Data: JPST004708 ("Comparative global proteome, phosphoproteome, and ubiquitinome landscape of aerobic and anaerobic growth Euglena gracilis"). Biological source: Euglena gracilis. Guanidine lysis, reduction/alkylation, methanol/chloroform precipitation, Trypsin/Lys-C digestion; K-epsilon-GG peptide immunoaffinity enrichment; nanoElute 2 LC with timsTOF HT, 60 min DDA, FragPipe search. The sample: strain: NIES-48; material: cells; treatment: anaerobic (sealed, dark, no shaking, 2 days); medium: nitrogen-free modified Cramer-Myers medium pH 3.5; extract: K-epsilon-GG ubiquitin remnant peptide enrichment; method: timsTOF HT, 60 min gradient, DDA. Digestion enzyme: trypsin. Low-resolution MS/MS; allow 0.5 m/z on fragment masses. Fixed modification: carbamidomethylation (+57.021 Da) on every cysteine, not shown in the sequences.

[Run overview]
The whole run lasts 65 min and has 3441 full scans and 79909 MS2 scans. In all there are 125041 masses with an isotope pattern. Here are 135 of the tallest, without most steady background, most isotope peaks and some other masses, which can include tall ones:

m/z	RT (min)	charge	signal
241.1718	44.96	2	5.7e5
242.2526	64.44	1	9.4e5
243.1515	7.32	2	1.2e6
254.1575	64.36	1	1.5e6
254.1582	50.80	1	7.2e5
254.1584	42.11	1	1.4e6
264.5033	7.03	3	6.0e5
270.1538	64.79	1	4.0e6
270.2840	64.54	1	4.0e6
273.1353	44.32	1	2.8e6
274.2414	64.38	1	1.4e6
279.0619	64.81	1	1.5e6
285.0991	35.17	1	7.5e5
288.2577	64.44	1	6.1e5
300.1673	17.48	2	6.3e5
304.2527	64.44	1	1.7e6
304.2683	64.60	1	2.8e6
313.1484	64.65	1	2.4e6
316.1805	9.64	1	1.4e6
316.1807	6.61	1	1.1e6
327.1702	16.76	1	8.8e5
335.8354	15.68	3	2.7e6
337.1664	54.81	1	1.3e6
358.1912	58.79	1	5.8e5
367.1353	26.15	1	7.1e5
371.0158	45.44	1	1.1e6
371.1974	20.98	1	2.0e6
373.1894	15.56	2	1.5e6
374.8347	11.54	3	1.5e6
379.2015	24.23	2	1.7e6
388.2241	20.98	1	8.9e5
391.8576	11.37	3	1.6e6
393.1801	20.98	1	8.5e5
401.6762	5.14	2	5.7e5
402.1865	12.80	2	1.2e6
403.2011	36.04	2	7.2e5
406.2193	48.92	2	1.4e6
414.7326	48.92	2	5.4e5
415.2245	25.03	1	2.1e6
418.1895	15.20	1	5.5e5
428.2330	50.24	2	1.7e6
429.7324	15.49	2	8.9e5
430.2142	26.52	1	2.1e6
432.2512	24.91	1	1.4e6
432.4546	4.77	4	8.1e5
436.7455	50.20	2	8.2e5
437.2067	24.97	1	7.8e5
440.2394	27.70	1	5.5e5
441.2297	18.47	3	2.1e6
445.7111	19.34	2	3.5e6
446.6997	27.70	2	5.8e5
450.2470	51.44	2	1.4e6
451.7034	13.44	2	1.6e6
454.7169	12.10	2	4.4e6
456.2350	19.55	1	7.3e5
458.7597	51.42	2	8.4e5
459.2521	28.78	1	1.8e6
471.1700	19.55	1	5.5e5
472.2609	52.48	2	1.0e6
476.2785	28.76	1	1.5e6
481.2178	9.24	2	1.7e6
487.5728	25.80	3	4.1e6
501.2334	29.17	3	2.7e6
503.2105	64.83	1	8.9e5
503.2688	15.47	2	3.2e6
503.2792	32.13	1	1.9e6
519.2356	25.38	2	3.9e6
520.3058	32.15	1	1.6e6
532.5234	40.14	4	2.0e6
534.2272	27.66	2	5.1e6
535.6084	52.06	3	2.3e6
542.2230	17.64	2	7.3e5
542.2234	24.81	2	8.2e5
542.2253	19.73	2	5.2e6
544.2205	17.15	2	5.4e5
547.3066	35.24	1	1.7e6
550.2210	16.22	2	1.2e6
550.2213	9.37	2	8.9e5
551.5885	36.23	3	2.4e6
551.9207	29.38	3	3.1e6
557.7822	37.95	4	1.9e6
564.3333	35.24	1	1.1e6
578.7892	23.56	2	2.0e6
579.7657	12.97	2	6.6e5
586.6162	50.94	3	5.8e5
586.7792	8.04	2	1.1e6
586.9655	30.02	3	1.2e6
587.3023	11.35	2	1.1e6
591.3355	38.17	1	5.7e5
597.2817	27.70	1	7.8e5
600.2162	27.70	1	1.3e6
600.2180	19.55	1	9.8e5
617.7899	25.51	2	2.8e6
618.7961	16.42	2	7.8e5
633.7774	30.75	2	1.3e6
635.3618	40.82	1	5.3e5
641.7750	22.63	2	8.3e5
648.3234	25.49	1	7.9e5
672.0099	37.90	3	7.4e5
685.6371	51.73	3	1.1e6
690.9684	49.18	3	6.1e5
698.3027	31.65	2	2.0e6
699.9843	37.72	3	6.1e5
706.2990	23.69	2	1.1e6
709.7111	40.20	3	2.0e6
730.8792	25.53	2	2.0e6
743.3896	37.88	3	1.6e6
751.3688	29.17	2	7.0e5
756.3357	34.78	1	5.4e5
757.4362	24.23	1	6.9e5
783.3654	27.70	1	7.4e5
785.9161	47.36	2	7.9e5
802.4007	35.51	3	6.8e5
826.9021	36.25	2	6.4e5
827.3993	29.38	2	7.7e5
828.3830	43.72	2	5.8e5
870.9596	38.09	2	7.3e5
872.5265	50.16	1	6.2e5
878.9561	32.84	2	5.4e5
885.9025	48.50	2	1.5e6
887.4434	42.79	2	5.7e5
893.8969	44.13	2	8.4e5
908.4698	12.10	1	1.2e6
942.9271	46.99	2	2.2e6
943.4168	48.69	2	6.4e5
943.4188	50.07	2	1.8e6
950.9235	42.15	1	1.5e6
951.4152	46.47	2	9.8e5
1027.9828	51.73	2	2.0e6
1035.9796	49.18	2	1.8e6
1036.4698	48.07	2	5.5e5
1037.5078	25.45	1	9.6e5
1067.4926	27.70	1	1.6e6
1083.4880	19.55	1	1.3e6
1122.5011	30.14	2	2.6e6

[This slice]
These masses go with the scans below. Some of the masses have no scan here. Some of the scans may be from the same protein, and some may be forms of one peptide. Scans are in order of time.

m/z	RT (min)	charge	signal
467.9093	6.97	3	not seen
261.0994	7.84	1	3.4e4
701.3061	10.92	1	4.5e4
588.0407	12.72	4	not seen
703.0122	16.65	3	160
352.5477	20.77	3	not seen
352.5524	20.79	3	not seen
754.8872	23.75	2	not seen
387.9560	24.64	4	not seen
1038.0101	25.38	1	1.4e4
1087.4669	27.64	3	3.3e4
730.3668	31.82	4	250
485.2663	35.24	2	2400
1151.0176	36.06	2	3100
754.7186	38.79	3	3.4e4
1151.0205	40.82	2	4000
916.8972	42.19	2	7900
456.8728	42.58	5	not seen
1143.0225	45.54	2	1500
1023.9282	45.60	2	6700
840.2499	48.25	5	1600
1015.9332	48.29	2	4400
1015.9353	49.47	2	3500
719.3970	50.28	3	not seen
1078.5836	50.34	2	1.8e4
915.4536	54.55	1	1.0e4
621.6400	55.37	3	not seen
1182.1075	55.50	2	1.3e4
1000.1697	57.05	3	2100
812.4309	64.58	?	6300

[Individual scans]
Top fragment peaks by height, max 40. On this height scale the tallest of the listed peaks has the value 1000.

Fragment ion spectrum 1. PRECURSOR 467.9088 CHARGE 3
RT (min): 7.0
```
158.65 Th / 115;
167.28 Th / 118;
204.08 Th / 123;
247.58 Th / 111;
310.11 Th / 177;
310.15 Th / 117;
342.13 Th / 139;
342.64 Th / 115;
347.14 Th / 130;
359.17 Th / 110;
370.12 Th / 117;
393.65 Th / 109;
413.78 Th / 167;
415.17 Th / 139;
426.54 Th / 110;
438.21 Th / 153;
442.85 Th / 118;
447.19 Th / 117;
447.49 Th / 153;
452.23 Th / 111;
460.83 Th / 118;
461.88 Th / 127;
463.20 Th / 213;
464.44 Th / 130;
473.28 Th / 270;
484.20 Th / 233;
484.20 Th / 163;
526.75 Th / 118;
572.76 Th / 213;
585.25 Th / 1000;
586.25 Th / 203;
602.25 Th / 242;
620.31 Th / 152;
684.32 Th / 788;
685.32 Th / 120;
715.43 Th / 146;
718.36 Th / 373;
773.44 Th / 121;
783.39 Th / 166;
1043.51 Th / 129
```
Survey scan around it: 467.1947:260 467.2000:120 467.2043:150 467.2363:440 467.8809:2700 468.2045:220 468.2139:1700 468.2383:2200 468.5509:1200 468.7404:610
Assignments: 310.11 b5++, 342.13 b3-NH3, 342.64 y6++, 347.14 y3, 359.17 b3, 438.21 b4-H2O, 461.88 prec-H2O+++, 484.20 y4, 572.76 y10++, 585.25 y5, 586.25 y5 13C, 602.25 b5-NH3, 684.32 y6, 685.32 y6 13C, 718.36 b6, 783.39 y7, 1043.51 y9
Top hit: KETPYVVTHDGR
Posterior probability: 0.99

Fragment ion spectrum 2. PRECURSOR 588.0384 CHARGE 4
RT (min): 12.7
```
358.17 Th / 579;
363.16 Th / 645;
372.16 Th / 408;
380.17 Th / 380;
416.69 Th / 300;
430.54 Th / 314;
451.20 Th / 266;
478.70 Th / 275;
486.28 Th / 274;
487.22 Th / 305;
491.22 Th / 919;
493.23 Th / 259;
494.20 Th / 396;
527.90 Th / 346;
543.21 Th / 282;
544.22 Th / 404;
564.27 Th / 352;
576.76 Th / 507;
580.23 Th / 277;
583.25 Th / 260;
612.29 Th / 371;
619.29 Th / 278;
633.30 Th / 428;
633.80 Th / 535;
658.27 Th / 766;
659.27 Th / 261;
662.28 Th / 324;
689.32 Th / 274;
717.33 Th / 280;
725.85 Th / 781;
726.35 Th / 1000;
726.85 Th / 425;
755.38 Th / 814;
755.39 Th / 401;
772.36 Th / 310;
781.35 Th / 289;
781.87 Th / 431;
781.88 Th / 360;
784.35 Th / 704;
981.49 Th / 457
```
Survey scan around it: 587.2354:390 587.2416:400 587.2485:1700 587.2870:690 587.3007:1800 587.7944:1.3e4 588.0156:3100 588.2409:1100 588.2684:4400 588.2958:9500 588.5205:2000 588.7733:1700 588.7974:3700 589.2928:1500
Assignments: 358.17 y3, 380.17 b2, 478.70 b7++, 486.28 y4, 543.21 b8++, 576.76 y11++, 633.80 y12++, 658.27 b4, 659.27 b4 13C, 717.33 y14-NH3++ or y14-H2O++, 726.35 y14++, 755.38 y7, 781.35 y15-NH3++ or y15-H2O++, 981.49 y9
Top hit: K(+114.04)HDYLQGQIGNPEGPDKPNK
Posterior probability: 0.99

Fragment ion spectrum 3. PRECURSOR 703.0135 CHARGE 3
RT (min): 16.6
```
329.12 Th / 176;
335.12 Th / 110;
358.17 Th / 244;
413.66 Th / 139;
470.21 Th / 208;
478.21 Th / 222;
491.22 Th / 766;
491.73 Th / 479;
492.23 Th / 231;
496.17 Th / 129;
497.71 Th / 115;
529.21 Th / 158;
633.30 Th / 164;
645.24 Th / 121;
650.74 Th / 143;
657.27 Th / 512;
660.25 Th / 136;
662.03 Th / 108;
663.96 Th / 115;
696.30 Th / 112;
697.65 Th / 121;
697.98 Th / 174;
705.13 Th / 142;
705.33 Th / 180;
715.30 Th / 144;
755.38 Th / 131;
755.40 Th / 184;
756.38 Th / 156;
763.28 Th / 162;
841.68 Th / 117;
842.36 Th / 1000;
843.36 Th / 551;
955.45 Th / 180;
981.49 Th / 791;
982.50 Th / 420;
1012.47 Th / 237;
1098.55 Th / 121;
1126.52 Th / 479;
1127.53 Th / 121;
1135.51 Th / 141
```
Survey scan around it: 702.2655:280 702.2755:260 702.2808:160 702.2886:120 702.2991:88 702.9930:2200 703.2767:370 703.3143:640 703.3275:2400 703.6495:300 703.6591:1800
Against scan 2, this peptide measures about 242.11 Da lighter. Recurring here: scan 2's y3, y7 and y9.
Assignments: 329.12 b5++, 358.17 y3, 478.21 b8++, 491.22 y9++, 497.71 b9-H2O++, 529.21 b4, 633.30 y12++, 657.27 b5, 696.30 b6-H2O or b13-H2O++, 705.33 b13++, 755.40 y7, 842.36 b7, 843.36 b7 13C, 955.45 b8, 981.49 y9, 982.50 y9 13C, 1012.47 b9, 1126.52 b10, 1127.53 b10 13C, 1135.51 y11-NH3
Top hit: HDYLQGQIGNPEGPDKPNK
Posterior probability: 0.99

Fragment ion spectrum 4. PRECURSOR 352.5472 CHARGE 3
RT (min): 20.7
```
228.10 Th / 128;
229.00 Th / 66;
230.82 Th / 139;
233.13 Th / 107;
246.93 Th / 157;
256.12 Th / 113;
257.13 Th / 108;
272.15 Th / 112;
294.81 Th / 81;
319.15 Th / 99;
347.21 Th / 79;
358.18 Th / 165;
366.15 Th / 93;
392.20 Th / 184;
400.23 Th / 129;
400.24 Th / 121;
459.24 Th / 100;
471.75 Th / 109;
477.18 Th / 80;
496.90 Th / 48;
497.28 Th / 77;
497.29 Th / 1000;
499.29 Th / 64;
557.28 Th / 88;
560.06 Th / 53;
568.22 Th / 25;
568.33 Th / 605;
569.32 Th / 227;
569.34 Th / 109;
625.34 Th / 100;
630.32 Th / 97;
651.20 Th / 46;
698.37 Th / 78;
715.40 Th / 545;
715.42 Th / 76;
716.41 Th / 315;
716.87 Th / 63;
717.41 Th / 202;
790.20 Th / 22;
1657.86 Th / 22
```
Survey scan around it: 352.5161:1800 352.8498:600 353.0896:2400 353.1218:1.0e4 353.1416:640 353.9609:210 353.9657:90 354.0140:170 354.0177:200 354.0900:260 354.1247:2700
Assignments: 228.10 b3, 272.15 y2, 358.18 y6++, 400.23 y3, 471.75 y9++, 497.29 y4, 568.33 y5, 569.32 y5 13C, 698.37 y6-NH3, 715.40 y6
Top hit: LGGIFAPKPR
Posterior probability: 0.98

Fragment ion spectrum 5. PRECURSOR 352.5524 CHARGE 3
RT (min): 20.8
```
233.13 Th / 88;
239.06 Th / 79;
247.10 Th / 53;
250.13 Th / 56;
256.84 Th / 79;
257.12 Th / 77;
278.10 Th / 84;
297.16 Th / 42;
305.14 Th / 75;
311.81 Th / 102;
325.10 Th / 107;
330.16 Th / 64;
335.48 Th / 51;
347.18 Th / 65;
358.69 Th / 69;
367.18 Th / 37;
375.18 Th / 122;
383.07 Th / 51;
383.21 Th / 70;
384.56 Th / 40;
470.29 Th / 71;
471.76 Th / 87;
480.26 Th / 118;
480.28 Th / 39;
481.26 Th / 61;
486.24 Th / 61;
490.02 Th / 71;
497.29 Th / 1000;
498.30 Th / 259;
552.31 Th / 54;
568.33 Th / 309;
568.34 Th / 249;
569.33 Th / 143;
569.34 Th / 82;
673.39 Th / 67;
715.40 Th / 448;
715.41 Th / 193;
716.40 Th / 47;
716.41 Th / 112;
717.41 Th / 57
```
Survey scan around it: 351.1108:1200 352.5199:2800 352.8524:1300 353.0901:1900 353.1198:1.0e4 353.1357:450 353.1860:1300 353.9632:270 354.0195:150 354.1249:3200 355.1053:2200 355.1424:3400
The same precursor as scan 4 and at about the same time. Recurring here: that scan's y4, y5, y6 and y9++.
Assignments: 383.21 y3-NH3, 470.29 b5-H2O, 471.76 y9++, 480.26 y4-NH3, 497.29 y4, 498.30 y4 13C, 568.33 y5, 715.40 y6
Top hit: LGGIFAPKPR
Posterior probability: 0.55

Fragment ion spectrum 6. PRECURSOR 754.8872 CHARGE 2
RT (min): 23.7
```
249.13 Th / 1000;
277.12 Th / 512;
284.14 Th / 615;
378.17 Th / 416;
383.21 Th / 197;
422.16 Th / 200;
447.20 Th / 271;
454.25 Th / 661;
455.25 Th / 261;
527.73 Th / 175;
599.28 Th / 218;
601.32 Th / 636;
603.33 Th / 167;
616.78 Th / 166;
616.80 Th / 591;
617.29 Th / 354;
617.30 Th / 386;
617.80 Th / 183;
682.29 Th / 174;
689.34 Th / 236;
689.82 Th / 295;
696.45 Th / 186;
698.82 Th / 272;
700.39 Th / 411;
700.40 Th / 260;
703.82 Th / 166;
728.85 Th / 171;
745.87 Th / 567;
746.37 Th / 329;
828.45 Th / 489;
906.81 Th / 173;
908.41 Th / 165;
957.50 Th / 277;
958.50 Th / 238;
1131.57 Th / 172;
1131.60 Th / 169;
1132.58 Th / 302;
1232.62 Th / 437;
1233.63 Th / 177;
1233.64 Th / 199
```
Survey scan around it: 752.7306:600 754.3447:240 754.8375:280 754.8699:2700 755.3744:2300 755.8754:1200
Assignments: 249.13 a2, 277.12 b2, 284.14 y2, 378.17 b3, 383.21 y3, 447.20 b4-H2O, 454.25 y4, 455.25 y4 13C, 601.32 y5, 616.80 y11++, 689.34 y12-H2O++, 698.82 y12++, 700.39 y6, 745.87 prec-H2O++, 828.45 y7, 908.41 b8, 957.50 y8, 1131.57 y10, 1232.62 y11, 1233.63 y11 13C
Top hit: LYTSSEQVFAVHK
Posterior probability: 0.99

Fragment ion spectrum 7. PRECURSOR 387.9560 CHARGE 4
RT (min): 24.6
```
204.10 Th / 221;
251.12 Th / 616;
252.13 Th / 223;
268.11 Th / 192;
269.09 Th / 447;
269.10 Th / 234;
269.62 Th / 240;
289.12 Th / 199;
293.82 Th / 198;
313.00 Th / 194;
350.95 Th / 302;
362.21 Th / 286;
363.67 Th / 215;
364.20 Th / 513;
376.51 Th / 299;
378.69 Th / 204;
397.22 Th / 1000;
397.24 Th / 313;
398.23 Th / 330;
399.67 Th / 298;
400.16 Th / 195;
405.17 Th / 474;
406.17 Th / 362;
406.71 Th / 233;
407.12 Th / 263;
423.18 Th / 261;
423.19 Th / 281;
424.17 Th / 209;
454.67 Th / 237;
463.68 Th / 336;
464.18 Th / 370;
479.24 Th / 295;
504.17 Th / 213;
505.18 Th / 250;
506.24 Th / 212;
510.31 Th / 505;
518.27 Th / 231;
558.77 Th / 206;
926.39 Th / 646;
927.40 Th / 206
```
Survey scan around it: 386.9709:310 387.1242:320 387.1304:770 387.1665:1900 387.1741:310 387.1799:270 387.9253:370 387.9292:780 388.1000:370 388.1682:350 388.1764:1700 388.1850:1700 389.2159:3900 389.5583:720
Assignments: 268.11 b2-H2O, 269.09 b2-NH3, 289.12 b5++, 376.51 y10+++, 397.22 y3, 405.17 b3-H2O, 423.19 b3, 454.67 b8-H2O++, 464.18 b8++, 510.31 y4, 926.39 b8, 927.40 b8 13C
Top hit: ERHPGSFDIIHLK
Posterior probability: 0.75

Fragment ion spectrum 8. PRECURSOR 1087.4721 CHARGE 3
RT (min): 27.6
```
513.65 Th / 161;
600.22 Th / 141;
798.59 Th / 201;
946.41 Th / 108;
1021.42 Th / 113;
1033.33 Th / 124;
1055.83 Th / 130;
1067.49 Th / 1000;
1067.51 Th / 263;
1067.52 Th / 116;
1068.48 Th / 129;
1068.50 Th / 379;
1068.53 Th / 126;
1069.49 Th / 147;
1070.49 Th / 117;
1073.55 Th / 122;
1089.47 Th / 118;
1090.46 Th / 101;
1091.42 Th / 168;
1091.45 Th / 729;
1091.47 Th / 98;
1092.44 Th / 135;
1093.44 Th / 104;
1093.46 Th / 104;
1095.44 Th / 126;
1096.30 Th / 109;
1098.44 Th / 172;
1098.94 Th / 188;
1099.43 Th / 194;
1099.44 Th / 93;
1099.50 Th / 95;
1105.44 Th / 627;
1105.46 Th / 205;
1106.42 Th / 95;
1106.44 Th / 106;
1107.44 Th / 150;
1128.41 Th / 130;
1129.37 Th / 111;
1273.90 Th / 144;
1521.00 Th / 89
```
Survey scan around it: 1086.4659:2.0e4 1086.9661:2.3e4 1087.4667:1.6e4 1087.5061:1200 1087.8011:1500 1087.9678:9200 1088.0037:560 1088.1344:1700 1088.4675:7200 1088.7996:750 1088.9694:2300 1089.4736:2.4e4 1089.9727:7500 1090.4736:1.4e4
Assignments: no ion series assigned
Top hit: none found

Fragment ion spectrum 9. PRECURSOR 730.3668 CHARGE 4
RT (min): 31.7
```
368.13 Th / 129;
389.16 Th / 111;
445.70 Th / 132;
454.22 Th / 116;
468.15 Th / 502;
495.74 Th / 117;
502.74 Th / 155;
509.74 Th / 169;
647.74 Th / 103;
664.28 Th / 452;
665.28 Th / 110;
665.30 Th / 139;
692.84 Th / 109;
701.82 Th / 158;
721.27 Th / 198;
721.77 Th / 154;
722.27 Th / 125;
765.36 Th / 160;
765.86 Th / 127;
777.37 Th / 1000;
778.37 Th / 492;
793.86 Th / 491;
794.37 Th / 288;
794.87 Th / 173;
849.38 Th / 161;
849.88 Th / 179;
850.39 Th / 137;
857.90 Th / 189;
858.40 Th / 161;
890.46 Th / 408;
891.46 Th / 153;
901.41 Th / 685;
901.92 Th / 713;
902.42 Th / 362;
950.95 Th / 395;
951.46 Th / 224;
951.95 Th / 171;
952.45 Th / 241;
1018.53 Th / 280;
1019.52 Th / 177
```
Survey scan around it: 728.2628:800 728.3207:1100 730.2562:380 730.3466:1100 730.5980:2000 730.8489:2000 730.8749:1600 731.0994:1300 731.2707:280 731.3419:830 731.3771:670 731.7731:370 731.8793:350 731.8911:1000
Assignments: 389.16 b7++, 445.70 b8++, 468.15 b4, 509.74 b9++, 664.28 b6, 665.28 b6 13C, 765.36 y14++, 777.37 b7, 778.37 b7 13C, 793.86 y15++, 857.90 y16++, 890.46 b8, 891.46 b8 13C, 901.92 y17++, 950.95 y18++, 1018.53 b9, 1019.52 b9 13C
Top hit: DTHNPVIIQVSQGGAAFYCGKGVKDEK
Posterior probability: 0.90

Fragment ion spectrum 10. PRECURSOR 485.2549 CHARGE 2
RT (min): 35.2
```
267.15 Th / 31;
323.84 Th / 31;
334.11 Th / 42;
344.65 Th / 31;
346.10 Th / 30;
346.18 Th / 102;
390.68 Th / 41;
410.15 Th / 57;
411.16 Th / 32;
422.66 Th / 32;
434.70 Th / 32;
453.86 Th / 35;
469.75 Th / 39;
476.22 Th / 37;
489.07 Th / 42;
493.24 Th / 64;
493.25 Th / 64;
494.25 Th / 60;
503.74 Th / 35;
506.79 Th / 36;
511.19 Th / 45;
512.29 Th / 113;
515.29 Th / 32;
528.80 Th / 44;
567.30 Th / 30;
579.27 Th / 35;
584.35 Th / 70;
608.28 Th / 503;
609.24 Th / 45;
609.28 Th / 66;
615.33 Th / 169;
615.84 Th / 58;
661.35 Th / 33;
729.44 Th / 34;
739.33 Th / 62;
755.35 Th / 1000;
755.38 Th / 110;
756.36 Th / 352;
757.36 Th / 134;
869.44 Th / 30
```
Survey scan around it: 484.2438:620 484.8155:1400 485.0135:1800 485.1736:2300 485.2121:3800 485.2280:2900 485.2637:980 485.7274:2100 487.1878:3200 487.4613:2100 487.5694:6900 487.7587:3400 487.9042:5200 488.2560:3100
Assignments: 334.11 a3, 346.18 y3, 434.70 y7++, 493.25 y4, 608.28 y5, 609.24 y5 13C, 755.35 y6
Top hit: TLFDFAQK
Posterior probability: 0.98

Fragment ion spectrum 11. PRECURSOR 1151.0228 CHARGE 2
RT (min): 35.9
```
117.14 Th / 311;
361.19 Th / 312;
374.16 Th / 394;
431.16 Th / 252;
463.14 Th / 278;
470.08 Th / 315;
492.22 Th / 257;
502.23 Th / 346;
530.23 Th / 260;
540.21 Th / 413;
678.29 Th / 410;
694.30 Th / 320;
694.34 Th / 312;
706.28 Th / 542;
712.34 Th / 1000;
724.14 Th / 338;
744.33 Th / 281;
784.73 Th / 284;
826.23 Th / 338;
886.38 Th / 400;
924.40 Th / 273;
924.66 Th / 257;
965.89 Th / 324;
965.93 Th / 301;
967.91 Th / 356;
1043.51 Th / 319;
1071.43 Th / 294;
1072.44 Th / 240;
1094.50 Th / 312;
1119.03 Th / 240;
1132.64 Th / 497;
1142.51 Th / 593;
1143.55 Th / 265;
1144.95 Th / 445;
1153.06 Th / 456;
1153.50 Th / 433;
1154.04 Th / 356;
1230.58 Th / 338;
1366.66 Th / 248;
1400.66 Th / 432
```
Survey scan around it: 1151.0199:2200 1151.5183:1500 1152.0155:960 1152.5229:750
Assignments: 431.16 a5, 492.22 y4, 502.23 a6, 530.23 b6, 678.29 y6, 712.34 b8-H2O, 886.38 y16++, 924.40 y8, 965.89 y18++, 1071.43 y9, 1072.44 y9 13C, 1230.58 b13
Top hit: GTNVSATVDGQLSM(+15.99)VM(+15.99)GEDMVK
Posterior probability: 0.85

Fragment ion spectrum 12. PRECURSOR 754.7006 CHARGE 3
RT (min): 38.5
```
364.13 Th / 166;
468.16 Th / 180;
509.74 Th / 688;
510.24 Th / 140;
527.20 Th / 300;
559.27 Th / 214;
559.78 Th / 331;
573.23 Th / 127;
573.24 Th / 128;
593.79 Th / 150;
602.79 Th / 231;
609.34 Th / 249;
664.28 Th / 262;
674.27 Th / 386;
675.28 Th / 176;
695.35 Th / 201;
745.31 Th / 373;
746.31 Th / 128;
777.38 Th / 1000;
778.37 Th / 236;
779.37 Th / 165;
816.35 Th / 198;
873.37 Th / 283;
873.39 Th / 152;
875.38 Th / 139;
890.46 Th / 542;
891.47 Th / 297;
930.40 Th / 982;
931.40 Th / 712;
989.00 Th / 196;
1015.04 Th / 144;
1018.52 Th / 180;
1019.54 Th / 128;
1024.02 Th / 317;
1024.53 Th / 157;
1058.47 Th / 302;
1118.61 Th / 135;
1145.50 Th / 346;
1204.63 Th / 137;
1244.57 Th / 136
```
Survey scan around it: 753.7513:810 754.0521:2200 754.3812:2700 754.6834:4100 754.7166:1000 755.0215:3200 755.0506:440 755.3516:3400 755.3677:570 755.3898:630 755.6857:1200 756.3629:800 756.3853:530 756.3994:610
Relative to scan 9, the neutral mass is about 656.36 Da lighter. Recurring here: scan 9's b4, b6, b7, b8, b9 and b9++. Moved by the same mass, divided by the ion's charge: scan 9's y17++ to 573.24 (y11++ here).
Assignments: 364.13 y3, 468.16 b4, 509.74 b9++, 527.20 y4, 559.78 b10++, 573.24 y11++, 593.79 b11-H2O++, 602.79 b11++, 664.28 b6, 674.27 y5, 675.28 y5 13C, 695.35 b13++, 745.31 y6, 746.31 y6 13C, 777.38 b7, 778.37 b7 13C, 816.35 y7, 873.37 y8, 890.46 b8, 891.47 b8 13C, 930.40 y9, 931.40 y9 13C, 1018.52 b9, 1019.54 b9 13C, 1058.47 y10 or b20++, 1145.50 y11, 1204.63 b11, 1244.57 y12
Top hit: DTHNPVIIQVSQGGAAFYCGK
Posterior probability: 0.99

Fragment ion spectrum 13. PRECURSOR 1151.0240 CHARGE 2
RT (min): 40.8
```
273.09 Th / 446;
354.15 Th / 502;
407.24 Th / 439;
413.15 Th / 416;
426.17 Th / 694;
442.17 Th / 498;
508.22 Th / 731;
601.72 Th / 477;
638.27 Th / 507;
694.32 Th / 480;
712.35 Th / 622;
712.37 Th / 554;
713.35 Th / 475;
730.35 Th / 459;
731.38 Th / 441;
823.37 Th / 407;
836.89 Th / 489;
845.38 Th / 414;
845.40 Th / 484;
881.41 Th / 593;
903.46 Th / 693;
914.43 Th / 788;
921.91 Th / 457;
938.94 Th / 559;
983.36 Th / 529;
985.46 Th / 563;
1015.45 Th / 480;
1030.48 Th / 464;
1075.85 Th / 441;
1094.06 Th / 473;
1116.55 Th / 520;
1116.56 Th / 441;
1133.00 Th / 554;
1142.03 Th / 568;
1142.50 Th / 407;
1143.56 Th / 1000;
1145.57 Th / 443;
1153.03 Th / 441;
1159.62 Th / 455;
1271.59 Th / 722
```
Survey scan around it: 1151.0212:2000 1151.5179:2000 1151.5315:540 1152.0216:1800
Assignments: 273.09 b3, 354.15 b4-H2O, 442.17 b5-NH3, 508.22 y4, 694.32 y6, 712.35 b8-H2O, 730.35 b8, 845.40 b9, 921.91 y17++, 1030.48 b11, 1142.03 prec-H2O++, 1143.56 b12, 1271.59 y11
Top hit: GTNVSATVDGQLSM(+15.99)VMGEDM(+15.99)VK
Posterior probability: 0.55
Close rivals: GTNVSATVDGQLSMVM(+15.99)GEDM(+15.99)VK, probability 0.30
Too few site-determining ions to place the modification firmly.

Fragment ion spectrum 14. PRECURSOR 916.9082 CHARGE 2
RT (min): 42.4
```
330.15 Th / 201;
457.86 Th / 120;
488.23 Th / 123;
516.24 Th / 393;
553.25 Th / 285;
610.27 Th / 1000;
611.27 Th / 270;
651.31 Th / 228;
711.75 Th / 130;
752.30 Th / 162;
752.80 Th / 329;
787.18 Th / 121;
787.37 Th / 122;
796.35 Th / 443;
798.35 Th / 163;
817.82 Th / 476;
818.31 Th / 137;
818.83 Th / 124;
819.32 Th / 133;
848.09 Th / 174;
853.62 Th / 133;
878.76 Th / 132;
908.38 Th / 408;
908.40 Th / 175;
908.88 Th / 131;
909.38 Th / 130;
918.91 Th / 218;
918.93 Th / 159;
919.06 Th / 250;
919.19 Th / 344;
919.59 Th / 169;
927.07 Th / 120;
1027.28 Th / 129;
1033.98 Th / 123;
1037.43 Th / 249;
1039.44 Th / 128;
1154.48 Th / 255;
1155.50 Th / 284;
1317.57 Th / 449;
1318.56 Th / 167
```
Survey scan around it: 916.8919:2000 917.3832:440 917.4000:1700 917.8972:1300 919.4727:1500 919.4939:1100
Assignments: 330.15 b3, 488.23 a4, 516.24 b4, 553.25 y4, 610.27 y5, 611.27 y5 13C, 651.31 a5, 752.80 y11++, 796.35 y6, 817.82 y12++, 1037.43 b8, 1039.44 y8, 1154.48 y9, 1317.57 y10, 1318.56 y10 13C
Top hit: VVMWYDNEWGYSQR
Posterior probability: 0.99

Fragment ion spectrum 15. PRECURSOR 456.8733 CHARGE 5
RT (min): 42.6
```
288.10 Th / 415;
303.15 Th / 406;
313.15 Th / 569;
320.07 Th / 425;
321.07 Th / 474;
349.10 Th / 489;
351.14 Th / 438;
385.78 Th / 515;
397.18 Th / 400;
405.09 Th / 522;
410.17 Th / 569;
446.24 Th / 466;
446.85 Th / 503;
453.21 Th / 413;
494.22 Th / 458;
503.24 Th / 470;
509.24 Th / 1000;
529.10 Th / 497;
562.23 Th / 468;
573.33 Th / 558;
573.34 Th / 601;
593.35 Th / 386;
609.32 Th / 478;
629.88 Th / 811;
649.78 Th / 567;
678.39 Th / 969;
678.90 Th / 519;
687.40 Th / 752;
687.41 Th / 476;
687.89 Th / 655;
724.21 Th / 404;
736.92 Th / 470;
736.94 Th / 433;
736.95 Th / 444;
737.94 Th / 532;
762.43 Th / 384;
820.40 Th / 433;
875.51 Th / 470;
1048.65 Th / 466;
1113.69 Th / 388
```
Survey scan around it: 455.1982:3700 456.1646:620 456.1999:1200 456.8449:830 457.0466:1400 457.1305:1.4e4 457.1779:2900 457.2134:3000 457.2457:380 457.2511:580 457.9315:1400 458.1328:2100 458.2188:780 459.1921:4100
Assignments: 349.10 y3, 509.24 b5, 573.34 y10++, 629.88 y11++, 687.40 y12++, 736.92 y13++
Top hit: VPTPNVSIVDLVVKVDKKTTK
Posterior probability: 0.99

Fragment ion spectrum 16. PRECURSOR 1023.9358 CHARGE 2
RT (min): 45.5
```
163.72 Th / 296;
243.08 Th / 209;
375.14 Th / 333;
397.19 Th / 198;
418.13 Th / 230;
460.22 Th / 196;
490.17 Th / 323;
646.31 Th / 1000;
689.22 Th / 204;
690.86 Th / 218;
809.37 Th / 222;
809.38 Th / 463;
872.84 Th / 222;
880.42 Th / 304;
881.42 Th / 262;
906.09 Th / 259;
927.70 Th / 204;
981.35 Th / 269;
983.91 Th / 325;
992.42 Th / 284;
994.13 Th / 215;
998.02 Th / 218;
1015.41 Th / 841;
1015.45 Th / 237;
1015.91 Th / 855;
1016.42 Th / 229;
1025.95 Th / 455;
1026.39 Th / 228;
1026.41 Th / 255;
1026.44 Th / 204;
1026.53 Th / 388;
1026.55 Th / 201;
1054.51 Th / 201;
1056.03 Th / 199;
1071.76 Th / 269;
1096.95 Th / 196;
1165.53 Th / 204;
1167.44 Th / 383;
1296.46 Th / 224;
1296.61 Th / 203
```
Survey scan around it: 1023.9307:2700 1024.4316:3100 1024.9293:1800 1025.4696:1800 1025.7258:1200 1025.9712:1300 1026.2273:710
Assignments: 375.14 b3, 460.22 y4, 490.17 b4, 646.31 y5, 689.22 b6-NH3, 809.38 y6, 880.42 y7, 981.35 b8, 1015.91 prec-NH3++, 1167.44 b9
Top hit: M(+15.99)NLDTDM(+15.99)QWAYWDGLR
Posterior probability: 0.90

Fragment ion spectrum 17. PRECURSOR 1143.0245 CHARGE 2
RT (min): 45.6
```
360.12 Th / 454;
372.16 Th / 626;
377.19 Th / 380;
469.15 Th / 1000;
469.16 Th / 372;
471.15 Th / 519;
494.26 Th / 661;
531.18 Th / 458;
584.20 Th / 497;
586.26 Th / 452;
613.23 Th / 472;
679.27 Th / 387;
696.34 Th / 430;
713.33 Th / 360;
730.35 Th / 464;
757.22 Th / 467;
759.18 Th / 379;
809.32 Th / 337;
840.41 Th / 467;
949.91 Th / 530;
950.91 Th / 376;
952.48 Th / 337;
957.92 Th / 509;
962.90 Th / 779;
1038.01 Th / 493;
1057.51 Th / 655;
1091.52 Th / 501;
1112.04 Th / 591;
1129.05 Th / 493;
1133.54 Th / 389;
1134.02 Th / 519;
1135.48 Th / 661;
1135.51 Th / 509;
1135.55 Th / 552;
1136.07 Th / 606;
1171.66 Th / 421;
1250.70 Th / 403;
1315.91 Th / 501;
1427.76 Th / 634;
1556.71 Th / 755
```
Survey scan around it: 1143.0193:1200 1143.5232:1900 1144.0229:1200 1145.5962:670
Assignments: 372.16 b4, 377.19 y3, 613.23 b7-H2O, 713.33 b8-NH3, 730.35 b8, 809.32 y7, 1134.02 prec-H2O++
Top hit: GTNVSATVDGQLSM(+15.99)VMGEDMVK
Posterior probability: 0.60

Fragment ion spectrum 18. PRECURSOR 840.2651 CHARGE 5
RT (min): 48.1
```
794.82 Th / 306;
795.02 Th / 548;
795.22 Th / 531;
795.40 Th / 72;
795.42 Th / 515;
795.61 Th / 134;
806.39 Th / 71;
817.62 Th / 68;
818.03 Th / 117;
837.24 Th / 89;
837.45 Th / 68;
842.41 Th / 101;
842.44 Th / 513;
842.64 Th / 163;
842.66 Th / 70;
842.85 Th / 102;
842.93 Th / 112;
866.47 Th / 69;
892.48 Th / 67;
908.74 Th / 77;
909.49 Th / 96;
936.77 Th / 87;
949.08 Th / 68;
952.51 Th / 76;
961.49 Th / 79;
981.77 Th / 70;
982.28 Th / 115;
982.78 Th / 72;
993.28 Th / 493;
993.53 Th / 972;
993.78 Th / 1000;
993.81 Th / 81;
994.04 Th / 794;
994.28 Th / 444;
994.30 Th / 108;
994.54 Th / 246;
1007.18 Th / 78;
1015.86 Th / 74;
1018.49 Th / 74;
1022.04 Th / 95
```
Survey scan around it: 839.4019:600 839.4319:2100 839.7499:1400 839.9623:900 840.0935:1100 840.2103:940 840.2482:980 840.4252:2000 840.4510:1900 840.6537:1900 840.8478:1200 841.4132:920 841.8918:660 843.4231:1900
Assignments: no ion series assigned
Top hit: unknown

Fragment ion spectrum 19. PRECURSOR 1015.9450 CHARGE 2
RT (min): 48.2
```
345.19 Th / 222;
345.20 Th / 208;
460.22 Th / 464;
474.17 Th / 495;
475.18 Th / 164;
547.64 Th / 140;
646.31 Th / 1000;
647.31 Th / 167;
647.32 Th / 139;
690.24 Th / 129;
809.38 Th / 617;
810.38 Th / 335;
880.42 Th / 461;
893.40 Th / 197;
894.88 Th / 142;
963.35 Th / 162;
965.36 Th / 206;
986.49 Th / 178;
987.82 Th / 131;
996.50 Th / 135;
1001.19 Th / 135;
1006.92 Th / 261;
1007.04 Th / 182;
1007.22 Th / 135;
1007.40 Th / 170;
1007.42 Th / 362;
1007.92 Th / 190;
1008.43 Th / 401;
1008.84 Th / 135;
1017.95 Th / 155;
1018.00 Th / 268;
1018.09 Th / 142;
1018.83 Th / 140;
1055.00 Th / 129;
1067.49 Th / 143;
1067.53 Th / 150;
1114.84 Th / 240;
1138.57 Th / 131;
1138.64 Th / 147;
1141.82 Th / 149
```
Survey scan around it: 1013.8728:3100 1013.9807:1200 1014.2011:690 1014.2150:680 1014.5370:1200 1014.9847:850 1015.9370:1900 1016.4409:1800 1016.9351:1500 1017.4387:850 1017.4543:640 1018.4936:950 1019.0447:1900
Compared with scan 16, the neutral mass is about 15.98 Da lighter. Recurring here: that scan's y4, y5, y6 and y7. Moved by the same mass: that scan's b4 to 474.17, b8 to 965.36.
Assignments: 345.19 y3, 460.22 y4, 474.17 b4, 475.18 b4 13C, 646.31 y5, 647.31 y5 13C, 690.24 b6, 809.38 y6, 810.38 y6 13C, 880.42 y7, 893.40 y14++, 965.36 b8, 1006.92 prec-H2O++
Top hit: MNLDTDM(+15.99)QWAYWDGLR
Posterior probability: 0.95

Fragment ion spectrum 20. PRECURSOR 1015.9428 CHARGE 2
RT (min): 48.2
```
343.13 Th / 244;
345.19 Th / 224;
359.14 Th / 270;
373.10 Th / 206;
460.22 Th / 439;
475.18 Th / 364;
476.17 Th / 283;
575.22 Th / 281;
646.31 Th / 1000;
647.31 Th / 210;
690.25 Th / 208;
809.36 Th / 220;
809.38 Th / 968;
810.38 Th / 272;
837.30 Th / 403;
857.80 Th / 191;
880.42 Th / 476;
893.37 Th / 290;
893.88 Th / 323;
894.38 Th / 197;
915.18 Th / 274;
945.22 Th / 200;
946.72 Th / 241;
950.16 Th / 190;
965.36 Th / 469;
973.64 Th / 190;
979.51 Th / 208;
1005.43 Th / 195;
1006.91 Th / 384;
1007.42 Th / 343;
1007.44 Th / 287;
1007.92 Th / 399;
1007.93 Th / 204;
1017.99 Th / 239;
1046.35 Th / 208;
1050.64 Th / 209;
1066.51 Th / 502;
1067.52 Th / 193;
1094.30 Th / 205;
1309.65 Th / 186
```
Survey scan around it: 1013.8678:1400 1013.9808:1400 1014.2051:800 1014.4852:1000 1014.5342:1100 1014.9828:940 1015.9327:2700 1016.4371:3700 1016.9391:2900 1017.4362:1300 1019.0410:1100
The same precursor as scan 19 and at about the same time. Recurring here: scan 19's b6, b8, y3, y4, y5, y6, y7 and y14++.
Assignments: 345.19 y3, 359.14 b3, 460.22 y4, 575.22 b5, 646.31 y5, 647.31 y5 13C, 690.25 b6, 809.38 y6, 810.38 y6 13C, 837.30 b7, 880.42 y7, 893.88 y14++, 965.36 b8, 1006.91 prec-H2O++, 1007.92 prec-NH3++, 1066.51 y8, 1067.52 y8 13C
Top hit: MNLDTDM(+15.99)QWAYWDGLR
Posterior probability: 0.98

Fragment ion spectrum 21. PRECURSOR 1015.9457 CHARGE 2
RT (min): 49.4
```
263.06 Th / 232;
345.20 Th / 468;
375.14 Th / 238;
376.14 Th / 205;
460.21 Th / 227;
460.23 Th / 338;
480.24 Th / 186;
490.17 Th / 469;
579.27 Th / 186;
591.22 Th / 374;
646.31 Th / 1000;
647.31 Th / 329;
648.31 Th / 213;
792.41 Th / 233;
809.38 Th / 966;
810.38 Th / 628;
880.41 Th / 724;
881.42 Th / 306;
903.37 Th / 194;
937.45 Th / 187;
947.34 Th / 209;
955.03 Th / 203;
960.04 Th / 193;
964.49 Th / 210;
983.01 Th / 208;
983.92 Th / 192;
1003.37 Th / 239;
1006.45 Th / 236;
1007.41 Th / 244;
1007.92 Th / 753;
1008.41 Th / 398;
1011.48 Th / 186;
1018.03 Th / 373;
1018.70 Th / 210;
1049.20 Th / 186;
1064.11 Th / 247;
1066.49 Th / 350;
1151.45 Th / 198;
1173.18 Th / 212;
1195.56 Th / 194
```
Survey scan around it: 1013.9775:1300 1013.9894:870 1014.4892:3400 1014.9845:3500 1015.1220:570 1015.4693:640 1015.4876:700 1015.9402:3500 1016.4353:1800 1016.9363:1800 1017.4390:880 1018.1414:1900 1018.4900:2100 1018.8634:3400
The same precursor as scan 19. A modification may sit on another residue here, which would move the fragments between the two sites. The peaks in common include that scan's y3, y4, y5, y6 and y7.
Assignments: 345.20 y3, 375.14 b3, 460.23 y4, 490.17 b4, 591.22 b5, 646.31 y5, 647.31 y5 13C, 792.41 y6-NH3, 809.38 y6, 810.38 y6 13C, 880.41 y7, 881.42 y7 13C, 947.34 b8-H2O, 1007.92 prec-NH3++, 1066.49 y8, 1151.45 b9
Top hit: M(+15.99)NLDTDMQWAYWDGLR
Posterior probability: 0.95

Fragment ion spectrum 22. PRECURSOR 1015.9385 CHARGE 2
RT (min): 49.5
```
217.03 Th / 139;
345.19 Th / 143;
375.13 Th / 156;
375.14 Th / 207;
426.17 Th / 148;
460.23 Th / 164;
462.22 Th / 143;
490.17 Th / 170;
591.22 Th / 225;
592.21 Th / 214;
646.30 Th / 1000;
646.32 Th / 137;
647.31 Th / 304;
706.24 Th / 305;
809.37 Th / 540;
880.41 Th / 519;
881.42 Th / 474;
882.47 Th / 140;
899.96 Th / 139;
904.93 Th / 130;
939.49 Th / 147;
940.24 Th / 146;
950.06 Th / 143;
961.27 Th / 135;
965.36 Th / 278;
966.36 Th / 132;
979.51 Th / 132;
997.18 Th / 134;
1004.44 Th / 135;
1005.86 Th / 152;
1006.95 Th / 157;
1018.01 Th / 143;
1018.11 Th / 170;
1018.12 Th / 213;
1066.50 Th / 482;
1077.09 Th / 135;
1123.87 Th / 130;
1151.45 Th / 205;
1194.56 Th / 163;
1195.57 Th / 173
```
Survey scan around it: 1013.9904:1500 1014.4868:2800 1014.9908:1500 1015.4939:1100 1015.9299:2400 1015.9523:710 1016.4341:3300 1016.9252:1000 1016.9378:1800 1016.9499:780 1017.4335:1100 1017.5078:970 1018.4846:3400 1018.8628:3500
Same precursor as scan 20. A modification may sit on another residue here, which would move the fragments between the two sites. The peaks in common include scan 20's b8, y3, y4, y5, y6, y7 and y8.
Assignments: 345.19 y3, 375.14 b3, 460.23 y4, 462.22 a4, 490.17 b4, 591.22 b5, 646.30 y5, 706.24 b6, 809.37 y6, 880.41 y7, 965.36 b8, 966.36 b8 13C, 1006.95 prec-H2O++, 1066.50 y8, 1151.45 b9, 1194.56 y9
Top hit: M(+15.99)NLDTDMQWAYWDGLR
Posterior probability: 0.99

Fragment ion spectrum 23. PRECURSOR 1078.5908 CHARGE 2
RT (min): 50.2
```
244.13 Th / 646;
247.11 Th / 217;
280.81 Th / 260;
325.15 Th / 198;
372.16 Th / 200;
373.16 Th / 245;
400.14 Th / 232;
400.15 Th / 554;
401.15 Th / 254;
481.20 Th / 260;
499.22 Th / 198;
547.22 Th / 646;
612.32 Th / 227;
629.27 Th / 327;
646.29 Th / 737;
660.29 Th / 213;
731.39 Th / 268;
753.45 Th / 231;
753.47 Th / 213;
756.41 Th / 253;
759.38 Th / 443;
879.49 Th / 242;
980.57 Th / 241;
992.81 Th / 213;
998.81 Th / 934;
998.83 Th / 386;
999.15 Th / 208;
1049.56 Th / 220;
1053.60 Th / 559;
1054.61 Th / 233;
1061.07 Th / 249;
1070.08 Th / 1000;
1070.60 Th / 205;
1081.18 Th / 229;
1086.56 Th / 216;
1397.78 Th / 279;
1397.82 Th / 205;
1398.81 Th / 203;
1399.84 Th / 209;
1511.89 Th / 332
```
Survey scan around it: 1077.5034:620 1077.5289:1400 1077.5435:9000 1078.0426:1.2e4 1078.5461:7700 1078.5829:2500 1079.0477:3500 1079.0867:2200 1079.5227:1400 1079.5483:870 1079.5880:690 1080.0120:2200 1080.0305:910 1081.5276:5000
Assignments: 244.13 y2, 372.16 a4, 400.15 b4, 547.22 b5, 629.27 b6-NH3, 646.29 b6, 731.39 a7, 753.45 y7, 756.41 y14++, 759.38 b7, 879.49 y16++, 1053.60 y9, 1054.61 y9 13C, 1086.56 b11-NH3, 1397.78 y13
Top hit: ADNVFVIGSSIYHPLVSLPK
Posterior probability: 0.90

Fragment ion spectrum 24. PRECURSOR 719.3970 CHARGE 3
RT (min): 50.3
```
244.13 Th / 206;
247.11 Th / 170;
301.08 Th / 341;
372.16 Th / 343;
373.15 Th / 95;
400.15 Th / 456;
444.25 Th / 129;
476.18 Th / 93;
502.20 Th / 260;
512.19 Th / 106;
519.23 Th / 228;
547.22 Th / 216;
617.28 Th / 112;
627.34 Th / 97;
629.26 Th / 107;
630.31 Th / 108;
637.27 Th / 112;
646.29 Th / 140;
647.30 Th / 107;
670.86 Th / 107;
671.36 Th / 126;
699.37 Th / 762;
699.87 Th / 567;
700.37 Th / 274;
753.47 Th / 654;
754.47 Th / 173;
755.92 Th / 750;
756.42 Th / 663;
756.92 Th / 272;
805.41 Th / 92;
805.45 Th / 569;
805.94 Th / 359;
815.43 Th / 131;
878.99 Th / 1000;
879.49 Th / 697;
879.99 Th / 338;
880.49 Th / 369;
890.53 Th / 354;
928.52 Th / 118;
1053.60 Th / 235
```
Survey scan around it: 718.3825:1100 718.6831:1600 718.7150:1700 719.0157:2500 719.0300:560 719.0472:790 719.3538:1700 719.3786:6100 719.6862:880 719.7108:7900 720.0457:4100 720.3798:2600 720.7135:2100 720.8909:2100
The same neutral mass as scan 23, in a different charge state and at about the same time. The peaks in common include that scan's b4, b5, b6, y2, y7, y9 and y14++.
Assignments: 244.13 y2, 301.08 b3, 400.15 b4, 444.25 y4, 519.23 a5, 547.22 b5, 627.34 y11++, 629.26 b6-NH3, 646.29 b6, 671.36 y12++, 699.37 y13++, 753.47 y7, 754.47 y7 13C, 755.92 y14++, 805.45 y15++, 878.99 y16++, 890.53 y8, 928.52 y17++, 1053.60 y9
Top hit: ADNVFVIGSSIYHPLVSLPK
Posterior probability: 0.99

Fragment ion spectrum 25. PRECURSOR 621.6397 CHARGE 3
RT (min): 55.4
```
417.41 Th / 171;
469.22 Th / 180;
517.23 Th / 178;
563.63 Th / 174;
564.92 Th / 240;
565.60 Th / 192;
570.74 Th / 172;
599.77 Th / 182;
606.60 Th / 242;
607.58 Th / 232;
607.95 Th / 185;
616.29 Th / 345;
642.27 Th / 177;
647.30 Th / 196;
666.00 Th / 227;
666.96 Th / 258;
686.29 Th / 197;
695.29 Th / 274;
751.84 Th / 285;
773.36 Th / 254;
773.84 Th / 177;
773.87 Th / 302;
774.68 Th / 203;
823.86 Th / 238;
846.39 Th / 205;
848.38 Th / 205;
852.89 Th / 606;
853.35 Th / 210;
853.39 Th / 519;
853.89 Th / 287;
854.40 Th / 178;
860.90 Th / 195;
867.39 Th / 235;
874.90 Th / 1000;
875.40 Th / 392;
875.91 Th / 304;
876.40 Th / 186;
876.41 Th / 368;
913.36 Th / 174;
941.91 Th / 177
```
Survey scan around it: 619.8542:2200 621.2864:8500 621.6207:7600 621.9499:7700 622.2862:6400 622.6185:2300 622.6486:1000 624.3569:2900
Assignments: no ion series assigned
Top hit: unknown

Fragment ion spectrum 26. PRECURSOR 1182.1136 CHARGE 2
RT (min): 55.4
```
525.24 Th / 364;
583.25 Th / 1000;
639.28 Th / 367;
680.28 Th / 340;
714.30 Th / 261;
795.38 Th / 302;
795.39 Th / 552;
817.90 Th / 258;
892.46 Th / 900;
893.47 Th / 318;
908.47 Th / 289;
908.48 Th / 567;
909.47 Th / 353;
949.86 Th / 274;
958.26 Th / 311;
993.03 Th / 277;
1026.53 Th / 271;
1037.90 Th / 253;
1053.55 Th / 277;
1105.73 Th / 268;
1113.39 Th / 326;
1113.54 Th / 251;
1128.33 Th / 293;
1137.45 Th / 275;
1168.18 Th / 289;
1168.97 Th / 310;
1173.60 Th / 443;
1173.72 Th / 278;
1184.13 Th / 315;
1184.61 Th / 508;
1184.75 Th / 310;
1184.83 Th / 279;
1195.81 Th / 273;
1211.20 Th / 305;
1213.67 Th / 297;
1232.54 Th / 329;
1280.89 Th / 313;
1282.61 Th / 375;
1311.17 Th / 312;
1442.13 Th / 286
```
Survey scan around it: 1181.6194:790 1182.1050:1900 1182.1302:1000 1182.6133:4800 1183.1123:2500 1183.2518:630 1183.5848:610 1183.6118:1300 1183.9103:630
Assignments: 525.24 b6, 583.25 y5, 639.28 b7, 795.38 y7 or b9, 892.46 y8, 893.47 y8 13C, 908.48 b10, 909.47 b10 13C, 1053.55 y20++
Top hit: AADGPLNGVLGYTELPLVSSDFK
Posterior probability: 0.90

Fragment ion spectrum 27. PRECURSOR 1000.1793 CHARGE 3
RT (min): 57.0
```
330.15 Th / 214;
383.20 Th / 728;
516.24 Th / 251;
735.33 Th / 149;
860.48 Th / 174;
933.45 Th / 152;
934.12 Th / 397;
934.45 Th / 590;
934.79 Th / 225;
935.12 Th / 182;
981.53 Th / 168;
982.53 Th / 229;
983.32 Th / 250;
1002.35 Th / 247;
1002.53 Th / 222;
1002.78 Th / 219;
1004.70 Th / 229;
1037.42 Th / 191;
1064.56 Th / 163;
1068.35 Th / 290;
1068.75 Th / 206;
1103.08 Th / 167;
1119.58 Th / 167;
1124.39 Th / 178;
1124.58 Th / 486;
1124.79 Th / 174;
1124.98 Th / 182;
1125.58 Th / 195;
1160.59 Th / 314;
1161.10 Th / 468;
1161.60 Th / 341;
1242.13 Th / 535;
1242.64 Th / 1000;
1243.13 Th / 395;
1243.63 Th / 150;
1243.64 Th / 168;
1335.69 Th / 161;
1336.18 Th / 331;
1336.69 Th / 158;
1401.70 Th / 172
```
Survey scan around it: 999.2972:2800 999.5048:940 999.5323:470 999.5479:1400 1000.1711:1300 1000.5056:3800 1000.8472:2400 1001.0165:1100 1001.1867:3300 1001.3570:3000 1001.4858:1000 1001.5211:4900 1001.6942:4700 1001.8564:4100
Relative to scan 14, this peptide measures about 1165.71 Da heavier. The peaks in common include that scan's b3, b4 and b8.
Assignments: 330.15 b3, 516.24 b4, 735.33 y14++, 860.48 y16++, 934.45 y24+++, 981.53 y18++, 1037.42 b8, 1064.56 b17++, 1068.75 y11-NH3, 1103.08 y20++, 1161.10 y21++, 1242.13 y22++
Top hit: VVMWYDNEWGYSQRVVDLTAVVAGKL
Posterior probability: 0.90

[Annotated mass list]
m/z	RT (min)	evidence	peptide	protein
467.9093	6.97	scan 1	KETPYVVTHDGR	40S ribosomal protein S4 (A0A7L5NVH6)
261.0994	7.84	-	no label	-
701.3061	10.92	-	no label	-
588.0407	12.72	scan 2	K(+114.04)HDYLQGQIGNPEGPDKPNK	alc
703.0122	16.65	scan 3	HDYLQGQIGNPEGPDKPNK	alc
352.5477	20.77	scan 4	LGGIFAPKPR	40S ribosomal protein S4 (A0A7L5NVH6)
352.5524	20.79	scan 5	LGGIFAPKPR (uncertain)	40S ribosomal protein S4 (A0A7L5NVH6), if the peptide is right
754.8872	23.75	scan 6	LYTSSEQVFAVHK	alc
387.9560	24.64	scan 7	ERHPGSFDIIHLK (uncertain)	40S ribosomal protein S4 (A0A7L5NVH6), if the peptide is right
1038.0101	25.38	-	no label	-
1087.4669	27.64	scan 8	no label	-
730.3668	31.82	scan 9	DTHNPVIIQVSQGGAAFYCGKGVKDEK	alc
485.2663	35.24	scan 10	TLFDFAQK	alc
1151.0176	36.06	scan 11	GTNVSATVDGQLSM(+15.99)VM(+15.99)GEDMVK	Glyceraldehyde-3-phosphate dehydrogenase (A0A0S3IUP6)
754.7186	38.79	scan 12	DTHNPVIIQVSQGGAAFYCGK	alc
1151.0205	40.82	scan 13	GTNVSATVDGQLSM(+15.99)VMGEDM(+15.99)VK (site uncertain)	Glyceraldehyde-3-phosphate dehydrogenase (A0A0S3IUP6)
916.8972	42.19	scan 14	VVMWYDNEWGYSQR	Glyceraldehyde-3-phosphate dehydrogenase (A0A0S3IUP6)
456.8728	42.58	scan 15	VPTPNVSIVDLVVKVDKKTTK	Glyceraldehyde-3-phosphate dehydrogenase (A0A0S3IUP6)
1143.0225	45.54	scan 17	GTNVSATVDGQLSM(+15.99)VMGEDMVK (uncertain)	Glyceraldehyde-3-phosphate dehydrogenase (A0A0S3IUP6), if the peptide is right
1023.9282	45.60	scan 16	M(+15.99)NLDTDM(+15.99)QWAYWDGLR	alc
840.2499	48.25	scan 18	no label	-
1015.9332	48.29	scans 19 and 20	MNLDTDM(+15.99)QWAYWDGLR	alc
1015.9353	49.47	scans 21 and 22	M(+15.99)NLDTDMQWAYWDGLR	alc
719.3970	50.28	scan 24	ADNVFVIGSSIYHPLVSLPK	40S ribosomal protein S4 (A0A7L5NVH6)
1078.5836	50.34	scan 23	ADNVFVIGSSIYHPLVSLPK	40S ribosomal protein S4 (A0A7L5NVH6)
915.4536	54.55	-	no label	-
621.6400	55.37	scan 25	no label	-
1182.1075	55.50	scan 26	AADGPLNGVLGYTELPLVSSDFK	Glyceraldehyde-3-phosphate dehydrogenase (A0A0S3IUP6)
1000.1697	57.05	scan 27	VVMWYDNEWGYSQRVVDLTAVVAGKL	Glyceraldehyde-3-phosphate dehydrogenase (A0A0S3IUP6)
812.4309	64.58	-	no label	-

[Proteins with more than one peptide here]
- Scans 1, 4, 23 and 24: 3 peptides of 40S ribosomal protein S4 (A0A7L5NVH6, Euglena gracilis). These scans cover residues 23-32, 134-145 and 222-241 of its 271 residues. Scans 5 and 7 may belong here too.
- Scans 2, 3, 6, 9, 10, 12, 16, 19, 20, 21 and 22: 7 peptides of fructose-bisphosphate aldolase (alc, Q42729, Euglena gracilis). These scans cover residues 18-25, 50-76, 192-204, 283-298 and 304-323 of its 363 residues.
- Scans 11, 13, 14, 15, 26 and 27: 5 peptides of Glyceraldehyde-3-phosphate dehydrogenase (A0A0S3IUP6, Euglena gracilis). These scans cover residues 360-380 and 390-460 of its 460 residues. Scan 17 may belong here too.